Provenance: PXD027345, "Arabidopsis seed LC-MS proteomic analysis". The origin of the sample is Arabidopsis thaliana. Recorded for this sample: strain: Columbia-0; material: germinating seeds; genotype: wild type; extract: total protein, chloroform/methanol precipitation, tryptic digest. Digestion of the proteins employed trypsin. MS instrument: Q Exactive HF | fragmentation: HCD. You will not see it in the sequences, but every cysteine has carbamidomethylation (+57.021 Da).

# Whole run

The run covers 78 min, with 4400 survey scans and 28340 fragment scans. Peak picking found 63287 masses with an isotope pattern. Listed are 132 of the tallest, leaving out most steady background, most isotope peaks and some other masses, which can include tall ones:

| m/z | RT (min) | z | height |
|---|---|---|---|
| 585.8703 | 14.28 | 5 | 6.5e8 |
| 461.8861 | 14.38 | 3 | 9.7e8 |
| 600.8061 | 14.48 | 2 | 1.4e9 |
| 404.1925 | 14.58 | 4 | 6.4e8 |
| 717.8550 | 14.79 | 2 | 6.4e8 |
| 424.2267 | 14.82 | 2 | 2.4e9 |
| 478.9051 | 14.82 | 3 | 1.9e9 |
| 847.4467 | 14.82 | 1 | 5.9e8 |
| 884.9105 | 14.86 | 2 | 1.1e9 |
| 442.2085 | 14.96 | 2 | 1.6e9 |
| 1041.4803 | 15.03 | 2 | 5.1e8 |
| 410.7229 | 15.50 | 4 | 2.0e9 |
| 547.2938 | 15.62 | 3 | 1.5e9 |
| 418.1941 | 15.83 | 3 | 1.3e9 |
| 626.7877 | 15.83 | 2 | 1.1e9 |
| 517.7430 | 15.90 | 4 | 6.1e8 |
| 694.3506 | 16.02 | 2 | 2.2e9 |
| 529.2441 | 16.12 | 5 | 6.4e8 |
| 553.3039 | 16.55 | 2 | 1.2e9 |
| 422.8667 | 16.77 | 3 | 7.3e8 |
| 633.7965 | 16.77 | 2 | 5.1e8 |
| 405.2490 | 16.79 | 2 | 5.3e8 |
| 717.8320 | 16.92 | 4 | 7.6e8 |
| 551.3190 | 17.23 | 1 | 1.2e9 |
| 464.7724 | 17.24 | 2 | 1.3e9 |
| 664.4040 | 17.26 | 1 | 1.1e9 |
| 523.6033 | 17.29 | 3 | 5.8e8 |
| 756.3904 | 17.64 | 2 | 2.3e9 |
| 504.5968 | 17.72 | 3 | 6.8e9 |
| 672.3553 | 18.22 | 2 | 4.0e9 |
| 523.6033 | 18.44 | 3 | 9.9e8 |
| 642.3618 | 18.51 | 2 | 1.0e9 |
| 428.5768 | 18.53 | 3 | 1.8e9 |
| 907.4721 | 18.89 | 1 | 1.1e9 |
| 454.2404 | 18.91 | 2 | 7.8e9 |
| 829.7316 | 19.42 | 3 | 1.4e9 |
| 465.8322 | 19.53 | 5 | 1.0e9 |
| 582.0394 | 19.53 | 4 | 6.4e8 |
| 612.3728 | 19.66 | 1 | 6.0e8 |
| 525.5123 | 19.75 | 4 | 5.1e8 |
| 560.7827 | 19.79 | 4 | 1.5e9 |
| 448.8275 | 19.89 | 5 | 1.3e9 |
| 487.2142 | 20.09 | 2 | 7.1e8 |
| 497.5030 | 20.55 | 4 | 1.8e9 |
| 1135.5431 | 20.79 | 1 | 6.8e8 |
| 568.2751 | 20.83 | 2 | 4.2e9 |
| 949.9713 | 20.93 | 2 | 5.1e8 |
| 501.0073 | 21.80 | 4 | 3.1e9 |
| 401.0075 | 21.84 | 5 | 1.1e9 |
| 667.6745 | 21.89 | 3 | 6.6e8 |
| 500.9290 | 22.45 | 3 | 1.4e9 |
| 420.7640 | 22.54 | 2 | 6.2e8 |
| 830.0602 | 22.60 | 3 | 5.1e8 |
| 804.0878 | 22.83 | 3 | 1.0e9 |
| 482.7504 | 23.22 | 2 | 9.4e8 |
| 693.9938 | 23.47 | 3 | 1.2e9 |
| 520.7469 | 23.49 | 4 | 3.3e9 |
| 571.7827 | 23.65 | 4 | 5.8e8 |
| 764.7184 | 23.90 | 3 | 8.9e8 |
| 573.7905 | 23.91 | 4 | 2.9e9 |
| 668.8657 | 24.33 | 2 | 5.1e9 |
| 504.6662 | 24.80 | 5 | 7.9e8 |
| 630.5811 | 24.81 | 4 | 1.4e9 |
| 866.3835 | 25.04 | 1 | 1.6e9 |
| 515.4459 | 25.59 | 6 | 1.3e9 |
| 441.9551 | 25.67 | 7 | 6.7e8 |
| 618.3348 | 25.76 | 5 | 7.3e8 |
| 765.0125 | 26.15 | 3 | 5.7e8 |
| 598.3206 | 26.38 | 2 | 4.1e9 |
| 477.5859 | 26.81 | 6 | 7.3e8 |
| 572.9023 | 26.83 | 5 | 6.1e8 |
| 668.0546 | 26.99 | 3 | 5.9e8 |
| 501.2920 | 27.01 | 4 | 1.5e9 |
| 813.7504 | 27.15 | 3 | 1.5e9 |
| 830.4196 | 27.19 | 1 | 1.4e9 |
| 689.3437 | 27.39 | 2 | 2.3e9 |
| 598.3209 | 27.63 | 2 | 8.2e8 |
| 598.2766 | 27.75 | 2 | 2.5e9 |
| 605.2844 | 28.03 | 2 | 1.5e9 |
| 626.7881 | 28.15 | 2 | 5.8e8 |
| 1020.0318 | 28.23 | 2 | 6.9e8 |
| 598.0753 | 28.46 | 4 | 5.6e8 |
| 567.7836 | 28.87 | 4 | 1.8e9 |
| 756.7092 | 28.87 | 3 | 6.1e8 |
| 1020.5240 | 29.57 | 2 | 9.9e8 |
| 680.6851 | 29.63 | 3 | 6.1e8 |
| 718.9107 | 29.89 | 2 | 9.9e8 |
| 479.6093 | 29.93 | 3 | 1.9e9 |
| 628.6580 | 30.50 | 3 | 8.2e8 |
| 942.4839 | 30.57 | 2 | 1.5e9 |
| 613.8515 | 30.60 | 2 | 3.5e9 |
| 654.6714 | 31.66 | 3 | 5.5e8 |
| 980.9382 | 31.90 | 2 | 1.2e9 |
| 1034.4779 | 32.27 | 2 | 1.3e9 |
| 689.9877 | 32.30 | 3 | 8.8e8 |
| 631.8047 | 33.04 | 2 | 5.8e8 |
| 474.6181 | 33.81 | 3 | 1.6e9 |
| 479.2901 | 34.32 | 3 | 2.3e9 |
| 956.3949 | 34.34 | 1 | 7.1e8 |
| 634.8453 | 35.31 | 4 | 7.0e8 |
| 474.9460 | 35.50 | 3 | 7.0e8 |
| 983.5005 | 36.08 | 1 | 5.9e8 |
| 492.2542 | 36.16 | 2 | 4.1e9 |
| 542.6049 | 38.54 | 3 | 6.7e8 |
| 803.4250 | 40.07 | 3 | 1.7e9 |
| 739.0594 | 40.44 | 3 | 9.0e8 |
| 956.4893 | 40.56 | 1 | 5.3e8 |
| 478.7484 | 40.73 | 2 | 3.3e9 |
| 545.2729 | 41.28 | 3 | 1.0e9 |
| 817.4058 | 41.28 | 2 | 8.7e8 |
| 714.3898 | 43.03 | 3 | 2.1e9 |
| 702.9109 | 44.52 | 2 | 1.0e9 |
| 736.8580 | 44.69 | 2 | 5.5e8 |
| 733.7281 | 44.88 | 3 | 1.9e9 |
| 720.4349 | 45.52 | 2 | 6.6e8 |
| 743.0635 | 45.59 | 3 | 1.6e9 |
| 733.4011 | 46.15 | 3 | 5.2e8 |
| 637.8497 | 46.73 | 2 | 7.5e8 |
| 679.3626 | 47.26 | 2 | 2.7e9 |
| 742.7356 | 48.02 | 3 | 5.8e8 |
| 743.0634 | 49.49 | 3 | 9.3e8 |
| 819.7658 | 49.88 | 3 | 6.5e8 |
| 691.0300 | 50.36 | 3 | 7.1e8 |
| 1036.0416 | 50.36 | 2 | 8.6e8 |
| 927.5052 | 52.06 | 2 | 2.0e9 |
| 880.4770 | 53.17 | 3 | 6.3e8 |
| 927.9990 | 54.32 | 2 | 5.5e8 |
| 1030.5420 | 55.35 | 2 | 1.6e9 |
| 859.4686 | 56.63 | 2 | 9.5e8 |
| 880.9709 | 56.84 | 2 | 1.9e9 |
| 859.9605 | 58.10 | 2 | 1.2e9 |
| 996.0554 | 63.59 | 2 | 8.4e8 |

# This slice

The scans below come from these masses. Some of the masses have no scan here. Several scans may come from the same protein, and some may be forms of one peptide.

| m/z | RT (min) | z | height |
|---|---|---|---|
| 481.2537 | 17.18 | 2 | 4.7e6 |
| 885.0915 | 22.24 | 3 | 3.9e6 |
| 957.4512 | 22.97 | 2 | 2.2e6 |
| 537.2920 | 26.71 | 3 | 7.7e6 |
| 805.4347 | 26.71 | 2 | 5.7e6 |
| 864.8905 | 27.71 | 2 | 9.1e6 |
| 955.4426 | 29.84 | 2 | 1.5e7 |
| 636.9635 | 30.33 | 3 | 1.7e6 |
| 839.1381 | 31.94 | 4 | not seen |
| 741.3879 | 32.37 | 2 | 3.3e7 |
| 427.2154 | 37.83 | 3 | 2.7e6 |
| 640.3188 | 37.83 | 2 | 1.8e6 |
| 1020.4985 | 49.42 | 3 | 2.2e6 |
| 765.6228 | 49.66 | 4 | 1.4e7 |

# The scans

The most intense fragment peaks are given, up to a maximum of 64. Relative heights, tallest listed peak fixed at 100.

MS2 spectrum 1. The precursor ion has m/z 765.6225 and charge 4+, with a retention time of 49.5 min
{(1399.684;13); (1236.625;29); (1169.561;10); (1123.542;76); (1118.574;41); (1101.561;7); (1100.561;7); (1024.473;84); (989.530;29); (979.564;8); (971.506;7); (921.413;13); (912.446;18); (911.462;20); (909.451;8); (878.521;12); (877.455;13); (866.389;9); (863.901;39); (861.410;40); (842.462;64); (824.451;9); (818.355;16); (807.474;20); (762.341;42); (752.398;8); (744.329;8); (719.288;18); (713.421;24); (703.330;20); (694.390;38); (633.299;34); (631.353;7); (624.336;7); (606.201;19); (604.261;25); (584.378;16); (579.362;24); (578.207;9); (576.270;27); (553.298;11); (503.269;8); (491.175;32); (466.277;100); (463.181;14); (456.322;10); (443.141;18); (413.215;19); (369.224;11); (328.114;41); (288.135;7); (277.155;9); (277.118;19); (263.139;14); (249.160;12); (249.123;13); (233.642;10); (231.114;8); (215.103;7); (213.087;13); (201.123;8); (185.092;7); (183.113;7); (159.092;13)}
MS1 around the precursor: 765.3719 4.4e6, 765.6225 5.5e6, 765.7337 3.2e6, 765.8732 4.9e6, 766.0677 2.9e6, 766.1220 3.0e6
Candidate: KTLLGAEEFEVDPDDYIVYVEGYHEK as its M+1 isotope (prob. 0.99)
Labelled peaks:
185.092: int DP-CO
213.087: int DP
215.103: int VD
249.123: int EF-CO
249.160: int YI-CO
263.139: int VY
277.118: int EF
277.155: int YI
328.114: int DPD
413.215: y3
443.141: int DPDD
456.322: b4
491.175: int PDDY
584.378: b6
604.261: int PDDYI
633.299: y5
703.330: int PDDYIV
713.421: b7
744.329: y6-H2O
762.341: y6
824.451: b8-H2O
842.462: b8
861.410: y7
863.901: y14^2
921.413: y15^2
989.530: b9
1024.473: y8
1100.561: b10-H2O
1101.561: b10-H2O iso1
1118.574: b10
1123.542: y9
1236.625: y10
1399.684: y11

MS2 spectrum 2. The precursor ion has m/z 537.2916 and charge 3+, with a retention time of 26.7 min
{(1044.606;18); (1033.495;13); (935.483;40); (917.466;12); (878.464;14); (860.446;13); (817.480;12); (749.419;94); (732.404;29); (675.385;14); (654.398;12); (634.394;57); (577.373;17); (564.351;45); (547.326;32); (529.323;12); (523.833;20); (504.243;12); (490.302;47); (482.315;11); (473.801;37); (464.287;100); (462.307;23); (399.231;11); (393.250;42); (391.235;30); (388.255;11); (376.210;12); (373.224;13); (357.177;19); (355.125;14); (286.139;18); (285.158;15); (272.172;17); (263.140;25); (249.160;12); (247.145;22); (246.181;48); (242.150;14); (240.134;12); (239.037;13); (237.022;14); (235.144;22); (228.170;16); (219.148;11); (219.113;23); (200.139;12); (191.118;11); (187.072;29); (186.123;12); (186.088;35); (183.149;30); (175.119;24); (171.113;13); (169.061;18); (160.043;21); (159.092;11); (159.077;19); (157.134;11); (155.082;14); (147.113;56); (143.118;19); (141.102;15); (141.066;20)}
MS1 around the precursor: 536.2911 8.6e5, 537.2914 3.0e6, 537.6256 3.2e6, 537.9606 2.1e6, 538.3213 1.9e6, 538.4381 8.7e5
Candidate: KVYVGQGEDGIAFVK (prob. 0.99)
Labelled peaks:
143.118: int GI-CO
147.113: y1
159.077: int GE-CO
169.061: int GE-H2O
171.113: int GI
186.088: int GQ
187.072: int GE
191.118: int AF-CO
219.113: int AF
219.148: int FV-CO
228.170: b2
235.144: int VY-CO
242.150: int GIA
246.181: y2
247.145: int FV
263.140: int VY
285.158: int VGQ
286.139: int DGI
357.177: int DGIA
373.224: b3-H2O
391.235: b3
393.250: y3
462.307: a4
464.287: y4
490.302: b4
547.326: b5
577.373: y5
634.394: y6
675.385: b6
732.404: b7
749.419: y7
860.446: y8-H2O
878.464: y8
917.466: y9-H2O
935.483: y9
1033.495: b10

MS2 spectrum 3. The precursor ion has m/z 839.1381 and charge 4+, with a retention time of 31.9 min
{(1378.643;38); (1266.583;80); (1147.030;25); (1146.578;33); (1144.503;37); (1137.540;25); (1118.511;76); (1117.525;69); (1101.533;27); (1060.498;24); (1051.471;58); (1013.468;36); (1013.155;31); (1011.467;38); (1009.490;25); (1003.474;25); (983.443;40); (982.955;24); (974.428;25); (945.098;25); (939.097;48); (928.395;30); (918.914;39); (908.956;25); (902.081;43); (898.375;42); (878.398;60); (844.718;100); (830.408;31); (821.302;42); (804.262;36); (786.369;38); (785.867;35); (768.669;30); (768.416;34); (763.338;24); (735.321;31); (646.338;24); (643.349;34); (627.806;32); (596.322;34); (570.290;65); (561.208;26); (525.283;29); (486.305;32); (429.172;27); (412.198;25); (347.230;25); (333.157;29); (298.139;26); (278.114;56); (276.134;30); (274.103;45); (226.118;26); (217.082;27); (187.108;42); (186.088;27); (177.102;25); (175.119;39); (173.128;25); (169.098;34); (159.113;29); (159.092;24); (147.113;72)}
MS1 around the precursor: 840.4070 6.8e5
Candidate: VSEGFQATPFWHQGHICDDGRTDYAETVK as its M+2 isotope (prob. 0.90)
Labelled peaks:
147.113: y1
159.092: immonium W
159.113: a2
169.098: b2-H2O
187.108: b2
274.103: int SEG
298.139: b3-H2O
333.157: int GFQ
347.230: y3
570.290: y10^2
627.806: y11^2
763.338: y19^3
844.718: y21^3
878.398: y22^3
902.081: y23^3
918.914: y16^2
974.428: y17-NH3^2
982.955: y17^2
983.443: b17-NH3^2
1051.471: y18^2
1144.503: y19^2
1266.583: y21^2

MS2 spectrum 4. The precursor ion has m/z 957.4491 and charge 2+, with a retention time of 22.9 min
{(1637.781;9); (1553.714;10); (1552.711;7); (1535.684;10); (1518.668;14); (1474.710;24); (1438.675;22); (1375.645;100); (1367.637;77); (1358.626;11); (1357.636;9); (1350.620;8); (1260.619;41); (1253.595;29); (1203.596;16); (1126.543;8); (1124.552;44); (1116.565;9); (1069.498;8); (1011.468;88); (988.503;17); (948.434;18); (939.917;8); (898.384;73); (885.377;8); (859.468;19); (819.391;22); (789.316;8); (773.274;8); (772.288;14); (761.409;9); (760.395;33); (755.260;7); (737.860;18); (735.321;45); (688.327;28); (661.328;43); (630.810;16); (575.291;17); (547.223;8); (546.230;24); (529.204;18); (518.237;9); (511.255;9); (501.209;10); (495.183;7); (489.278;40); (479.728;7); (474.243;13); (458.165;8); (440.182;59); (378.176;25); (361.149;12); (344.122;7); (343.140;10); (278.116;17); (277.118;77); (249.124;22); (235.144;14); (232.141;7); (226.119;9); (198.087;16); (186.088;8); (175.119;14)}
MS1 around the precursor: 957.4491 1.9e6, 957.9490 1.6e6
Candidate: FEYVNGSEEVVGDERGK (prob. 0.99)
Labelled peaks:
249.124: a2
277.118: b2
440.182: b3
489.278: y4
661.328: y6
688.327: y13^2
737.860: y14^2
760.395: y7
819.391: y15^2
859.468: y8
948.434: p-H2O^2
988.503: y9
1357.636: y13-H2O
1358.626: y13-NH3
1375.645: y13
1474.710: y14
1637.781: y15

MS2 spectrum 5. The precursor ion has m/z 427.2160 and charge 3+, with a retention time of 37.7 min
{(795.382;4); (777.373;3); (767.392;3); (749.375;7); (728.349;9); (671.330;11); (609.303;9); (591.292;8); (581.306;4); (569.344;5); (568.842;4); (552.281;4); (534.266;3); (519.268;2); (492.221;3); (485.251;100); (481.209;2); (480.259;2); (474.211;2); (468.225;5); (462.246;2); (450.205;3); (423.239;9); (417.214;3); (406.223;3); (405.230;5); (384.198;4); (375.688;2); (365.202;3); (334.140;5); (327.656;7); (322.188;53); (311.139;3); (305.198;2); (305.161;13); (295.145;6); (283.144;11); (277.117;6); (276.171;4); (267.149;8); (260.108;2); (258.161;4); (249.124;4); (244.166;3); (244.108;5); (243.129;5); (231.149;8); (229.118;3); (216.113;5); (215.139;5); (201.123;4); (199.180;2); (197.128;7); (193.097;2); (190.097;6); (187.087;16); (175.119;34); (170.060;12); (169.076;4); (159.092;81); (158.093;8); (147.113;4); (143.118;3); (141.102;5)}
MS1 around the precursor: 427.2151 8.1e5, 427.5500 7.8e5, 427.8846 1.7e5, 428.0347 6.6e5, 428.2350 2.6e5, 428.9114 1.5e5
Candidate: KFFEGWYFR (prob. 0.99)
Labelled peaks:
158.093: y1-NH3
159.092: immonium W
175.119: y1
216.113: int GW-CO
243.129: y3^2
244.108: int GW
249.124: int FE-CO
258.161: b2-H2O
267.149: int FF-CO
276.171: b2
277.117: int FE
283.144: int YF-CO
295.145: int FF
311.139: int YF
322.188: y2
327.656: y4-NH3^2
334.140: int FEG
405.230: b3-H2O
423.239: b3
468.225: y3-NH3
481.209: int FFEG
485.251: y3
534.266: b4-H2O
552.281: b4
581.306: a5
591.292: b5-H2O
609.303: b5
671.330: y4
728.349: y5
767.392: a6
777.373: b6-H2O
795.382: b6

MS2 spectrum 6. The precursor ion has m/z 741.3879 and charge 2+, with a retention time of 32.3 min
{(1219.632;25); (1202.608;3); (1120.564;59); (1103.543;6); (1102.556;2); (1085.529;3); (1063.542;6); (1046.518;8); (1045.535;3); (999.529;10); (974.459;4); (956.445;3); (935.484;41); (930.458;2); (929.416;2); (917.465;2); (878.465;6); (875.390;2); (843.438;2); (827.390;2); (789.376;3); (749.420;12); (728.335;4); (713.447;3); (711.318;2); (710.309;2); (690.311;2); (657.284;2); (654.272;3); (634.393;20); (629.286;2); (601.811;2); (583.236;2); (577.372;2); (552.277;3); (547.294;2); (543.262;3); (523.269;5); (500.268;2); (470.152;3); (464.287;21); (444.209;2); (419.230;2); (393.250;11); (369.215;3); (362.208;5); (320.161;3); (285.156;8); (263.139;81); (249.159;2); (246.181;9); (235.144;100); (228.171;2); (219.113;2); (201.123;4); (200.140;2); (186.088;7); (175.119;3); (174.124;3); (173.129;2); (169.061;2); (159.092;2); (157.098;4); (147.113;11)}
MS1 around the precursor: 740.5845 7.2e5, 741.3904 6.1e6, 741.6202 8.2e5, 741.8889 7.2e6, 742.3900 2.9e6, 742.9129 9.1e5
Compared with scan 2, this peptide measures about 128.09 Da lighter. Shared peaks include scan 2's y2, y3, y4, y5, y6, y7, y8 and y9. Moved by the same mass: scan 2's b3 to 263.139 (b2 here), b4 to 362.208 (b3 here), b5 to 419.230 (b4 here), b6 to 547.294 (b5 here).
Candidate: VYVGQGEDGIAFVK (prob. 0.99)
Labelled peaks:
147.113: y1
157.098: int VG
186.088: int GQ
219.113: int AF
228.171: y2-H2O
235.144: a2
246.181: y2
263.139: b2
285.156: int VGQ
320.161: int YVG
362.208: b3
393.250: y3
419.230: b4
464.287: y4
523.269: y10-H2O^2
547.294: b5
552.277: y11-NH3^2
577.372: y5
601.811: y12-NH3^2
634.393: y6
749.420: y7
878.465: y8
917.465: y9-H2O
935.484: y9
1045.535: y10-H2O
1046.518: y10-NH3
1063.542: y10
1102.556: y11-H2O
1103.543: y11-NH3
1120.564: y11
1202.608: y12-NH3
1219.632: y12

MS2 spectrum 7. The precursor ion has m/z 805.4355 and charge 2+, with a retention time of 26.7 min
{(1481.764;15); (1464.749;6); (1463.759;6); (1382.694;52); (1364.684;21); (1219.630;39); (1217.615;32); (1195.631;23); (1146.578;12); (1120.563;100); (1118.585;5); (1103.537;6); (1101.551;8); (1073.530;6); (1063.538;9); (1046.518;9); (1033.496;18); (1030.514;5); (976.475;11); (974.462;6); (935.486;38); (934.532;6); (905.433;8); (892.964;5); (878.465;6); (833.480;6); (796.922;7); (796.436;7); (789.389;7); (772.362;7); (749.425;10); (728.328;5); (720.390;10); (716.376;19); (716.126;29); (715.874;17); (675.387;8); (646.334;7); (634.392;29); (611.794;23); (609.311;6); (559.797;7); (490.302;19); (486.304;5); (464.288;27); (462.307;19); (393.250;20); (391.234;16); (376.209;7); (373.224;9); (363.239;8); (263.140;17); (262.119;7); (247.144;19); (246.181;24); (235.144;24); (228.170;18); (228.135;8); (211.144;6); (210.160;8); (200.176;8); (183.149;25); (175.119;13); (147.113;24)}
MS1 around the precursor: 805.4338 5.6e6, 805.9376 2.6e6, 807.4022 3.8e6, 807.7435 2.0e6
Same neutral mass as scan 2, in a different charge state and at about the same time. The peaks in common include scan 2's y1, y2, y3, y4, y6, y7, y8 and y9.
Candidate: KVYVGQGEDGIAFVK (prob. 0.99)
Labelled peaks:
147.113: y1
200.176: a2
210.160: b2-H2O
211.144: b2-NH3
228.170: b2
235.144: int VY-CO
246.181: y2
247.144: int FV
263.140: int VY
363.239: a3
373.224: b3-H2O
391.234: b3
393.250: y3
462.307: a4
464.288: y4
490.302: b4
609.311: b12^2
634.392: y6
675.387: b6
749.425: y7
796.922: p-NH3^2
878.465: y8
935.486: y9
976.475: b9
1033.496: b10
1046.518: y10-NH3
1063.538: y10
1103.537: y11-NH3
1118.585: a11
1120.563: y11
1146.578: b11
1217.615: b12
1219.630: y12
1364.684: b13
1382.694: y13
1463.759: b14
1464.749: y14-NH3
1481.764: y14

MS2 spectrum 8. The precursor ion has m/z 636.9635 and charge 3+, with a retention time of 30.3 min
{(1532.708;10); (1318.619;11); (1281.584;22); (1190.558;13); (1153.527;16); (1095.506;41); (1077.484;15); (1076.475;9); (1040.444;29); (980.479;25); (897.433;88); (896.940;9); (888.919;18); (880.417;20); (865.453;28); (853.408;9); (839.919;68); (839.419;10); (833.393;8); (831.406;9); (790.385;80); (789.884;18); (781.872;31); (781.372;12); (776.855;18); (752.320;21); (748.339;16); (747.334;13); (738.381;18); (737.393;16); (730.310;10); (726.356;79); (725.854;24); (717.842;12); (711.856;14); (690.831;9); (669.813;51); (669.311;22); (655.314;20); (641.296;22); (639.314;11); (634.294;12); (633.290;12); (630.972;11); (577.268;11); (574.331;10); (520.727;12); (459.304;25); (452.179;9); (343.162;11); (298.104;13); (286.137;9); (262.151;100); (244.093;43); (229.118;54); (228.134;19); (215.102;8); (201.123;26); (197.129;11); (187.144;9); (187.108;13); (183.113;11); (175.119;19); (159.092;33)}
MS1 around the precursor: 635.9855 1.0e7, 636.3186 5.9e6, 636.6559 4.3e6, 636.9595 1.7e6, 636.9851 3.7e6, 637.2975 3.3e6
Candidate: GGEIGDVWDDGAYDGVRK (prob. 0.99)
Labelled peaks:
159.092: immonium W
244.093: b3
286.137: int IGD
459.304: y4
574.331: y5
641.296: y11^2
690.831: y12^2
737.393: y6
748.339: y13^2
776.855: y14^2
833.393: y15^2
865.453: y8
888.919: y16-H2O^2
980.479: y9
1095.506: y10
1281.584: y11
Probable co-eluting peptide: QGEATLGVICKDEFGER, charge 3, m/z 636.98; its peaks: y1 175.119, y6 752.320, y7 880.417, y8 1040.444, y9 1153.527

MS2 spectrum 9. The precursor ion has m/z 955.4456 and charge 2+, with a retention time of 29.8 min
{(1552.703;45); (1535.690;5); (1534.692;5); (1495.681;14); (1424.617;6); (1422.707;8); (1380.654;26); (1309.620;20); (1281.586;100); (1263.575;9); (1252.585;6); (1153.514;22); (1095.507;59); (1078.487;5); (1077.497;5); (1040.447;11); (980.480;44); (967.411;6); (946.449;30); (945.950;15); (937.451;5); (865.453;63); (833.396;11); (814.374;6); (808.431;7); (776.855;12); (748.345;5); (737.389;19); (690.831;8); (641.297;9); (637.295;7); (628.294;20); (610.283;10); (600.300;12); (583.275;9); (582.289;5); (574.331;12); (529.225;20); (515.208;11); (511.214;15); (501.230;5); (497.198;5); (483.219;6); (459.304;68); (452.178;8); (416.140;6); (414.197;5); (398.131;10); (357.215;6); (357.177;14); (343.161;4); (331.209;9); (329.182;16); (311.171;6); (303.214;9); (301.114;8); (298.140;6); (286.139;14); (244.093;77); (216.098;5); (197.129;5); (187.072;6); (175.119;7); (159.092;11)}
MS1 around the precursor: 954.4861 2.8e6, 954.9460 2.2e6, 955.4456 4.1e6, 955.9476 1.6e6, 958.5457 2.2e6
Candidate: GGEIGDVWDDGAYDGVRK as its M+1 isotope (prob. 0.99)
Labelled peaks:
159.092: immonium W
187.072: int GE
216.098: a3
244.093: b3
286.139: int IGD
303.214: y2
329.182: a4
357.177: b4
414.197: b5
459.304: y4
501.230: a6
511.214: b6-H2O
529.225: b6
574.331: y5
600.300: a7
610.283: b7-H2O
628.294: b7
641.297: y11^2
690.831: y12^2
737.389: y6
748.345: y13^2
776.855: y14^2
808.431: y7
814.374: b8
833.396: y15^2
865.453: y8
980.480: y9
1077.497: y10-H2O
1078.487: y10-NH3
1095.507: y10
1263.575: y11-H2O
1281.586: y11
1380.654: y12
1495.681: y13
1534.692: y14-H2O
1535.690: y14-NH3
1552.703: y14

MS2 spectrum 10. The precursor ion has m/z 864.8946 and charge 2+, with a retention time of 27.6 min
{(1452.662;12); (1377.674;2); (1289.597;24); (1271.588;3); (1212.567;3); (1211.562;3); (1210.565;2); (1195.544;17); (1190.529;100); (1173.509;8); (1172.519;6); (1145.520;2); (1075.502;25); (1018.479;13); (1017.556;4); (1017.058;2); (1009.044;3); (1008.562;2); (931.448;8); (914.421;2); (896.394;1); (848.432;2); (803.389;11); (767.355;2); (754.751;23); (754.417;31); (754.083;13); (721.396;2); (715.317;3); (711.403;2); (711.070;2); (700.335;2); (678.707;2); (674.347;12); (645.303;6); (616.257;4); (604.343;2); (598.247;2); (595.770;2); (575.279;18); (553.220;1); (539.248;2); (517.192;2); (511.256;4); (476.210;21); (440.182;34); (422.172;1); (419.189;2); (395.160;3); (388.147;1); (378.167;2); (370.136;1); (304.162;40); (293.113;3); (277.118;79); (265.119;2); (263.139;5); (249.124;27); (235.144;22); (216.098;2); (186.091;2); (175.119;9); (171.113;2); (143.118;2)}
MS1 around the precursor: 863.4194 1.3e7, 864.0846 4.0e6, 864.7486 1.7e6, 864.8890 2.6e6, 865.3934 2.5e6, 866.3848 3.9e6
Compared with scan 4, this peptide measures about 185.11 Da lighter. Shared peaks include scan 4's b2 and b3. Moved by the same mass: that scan's y4 to 304.162 (y2 here), y6 to 476.210 (y4 here), y7 to 575.279 (y5 here), y8 to 674.347 (y6 here), y9 to 803.389 (y7 here).
Candidate: FEYVNGSEEVVGDER (prob. 0.99)
Labelled peaks:
175.119: y1
235.144: int YV-CO
249.124: a2
263.139: int YV
265.119: int EY-CO
277.118: b2
293.113: int EY
304.162: y2
388.147: int NGSE
419.189: y3
422.172: b3-H2O
440.182: b3
476.210: y4
511.256: a4
539.248: b4
575.279: y5
595.770: y11^2
645.303: y12^2
674.347: y6
803.389: y7
914.421: y8-H2O
1172.519: y11-H2O
1173.509: y11-NH3
1190.529: y11
1271.588: y12-H2O
1289.597: y12
1452.662: y13

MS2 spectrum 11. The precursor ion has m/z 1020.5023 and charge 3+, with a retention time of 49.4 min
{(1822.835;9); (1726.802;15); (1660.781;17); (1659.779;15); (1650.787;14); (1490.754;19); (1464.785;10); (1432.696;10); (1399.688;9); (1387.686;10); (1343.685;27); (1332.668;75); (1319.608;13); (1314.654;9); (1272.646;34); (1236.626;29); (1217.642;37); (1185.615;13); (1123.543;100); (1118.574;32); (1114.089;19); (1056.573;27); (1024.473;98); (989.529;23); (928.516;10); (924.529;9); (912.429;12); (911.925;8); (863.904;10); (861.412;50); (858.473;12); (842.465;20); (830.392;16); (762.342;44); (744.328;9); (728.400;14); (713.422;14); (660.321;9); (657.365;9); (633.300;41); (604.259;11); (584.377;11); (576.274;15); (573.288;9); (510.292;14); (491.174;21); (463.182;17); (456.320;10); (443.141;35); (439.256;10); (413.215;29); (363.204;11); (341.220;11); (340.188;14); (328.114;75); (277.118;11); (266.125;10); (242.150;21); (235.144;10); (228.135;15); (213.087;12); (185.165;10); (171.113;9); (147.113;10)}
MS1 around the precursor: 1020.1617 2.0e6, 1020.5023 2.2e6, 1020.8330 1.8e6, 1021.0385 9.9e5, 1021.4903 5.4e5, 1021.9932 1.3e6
Candidate: KTLLGAEEFEVDPDDYIVYVEGYHEK as its M+1 isotope (prob. 0.99)
Labelled peaks:
147.113: y1
171.113: int LG
213.087: int DP
242.150: int LGA
277.118: int EF
328.114: int DPD
413.215: y3
443.141: int DPDD
456.320: b4
491.174: int PDDY
576.274: y4
584.377: b6
604.259: int PDDYI
633.300: y5
713.422: b7
744.328: y6-H2O
762.342: y6
830.392: b15^2
842.465: b8
861.412: y7
863.904: y14^2
911.925: b16^2
912.429: b16^2 iso1
989.529: b9
1024.473: y8
1118.574: b10
1123.543: y9
1217.642: b11
1236.626: y10
1314.654: b12-H2O
1332.668: b12
1399.688: y11
1659.779: b15
1660.781: b15 iso1
1726.802: y14
1822.835: b16

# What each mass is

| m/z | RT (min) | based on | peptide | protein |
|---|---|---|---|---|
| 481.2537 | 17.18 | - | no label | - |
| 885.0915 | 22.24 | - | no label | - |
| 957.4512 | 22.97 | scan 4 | FEYVNGSEEVVGDERGK | NSP2 (or a close relative) |
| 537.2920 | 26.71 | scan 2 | KVYVGQGEDGIAFVK | NSP2 |
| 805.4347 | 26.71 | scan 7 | KVYVGQGEDGIAFVK | NSP2 |
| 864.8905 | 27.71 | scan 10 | FEYVNGSEEVVGDER | NSP2 (or a close relative) |
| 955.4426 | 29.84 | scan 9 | GGEIGDVWDDGAYDGVRK as its M+1 isotope | NSP2 |
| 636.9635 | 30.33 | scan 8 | GGEIGDVWDDGAYDGVRK | NSP2 |
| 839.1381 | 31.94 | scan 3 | VSEGFQATPFWHQGHICDDGRTDYAETVK as its M+2 isotope | VTE1 |
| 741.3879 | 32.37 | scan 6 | VYVGQGEDGIAFVK | NSP2 |
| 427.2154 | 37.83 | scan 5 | KFFEGWYFR | VTE1 |
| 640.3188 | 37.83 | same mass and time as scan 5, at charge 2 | KFFEGWYFR | VTE1 |
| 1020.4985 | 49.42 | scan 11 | KTLLGAEEFEVDPDDYIVYVEGYHEK as its M+1 isotope | NSP2 |
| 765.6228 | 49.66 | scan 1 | KTLLGAEEFEVDPDDYIVYVEGYHEK as its M+1 isotope | NSP2 |

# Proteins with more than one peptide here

- Scans 1, 2, 4, 6, 7, 8, 9, 10 and 11: 6 peptides of Thiohydroximate-O-sulfate sulfur/sulfate-lyase (nitrile-forming) NSP2 (NSP2, O49326). These scans cover residues 9-83 of its 471 residues. 2 of the peptides could also come from a close relative.
- Scans 3 and 5: 2 peptides of Tocopherol cyclase, chloroplastic (VTE1, Q94FY7). These scans cover residues 90-98 and 195-223 of its 488 residues.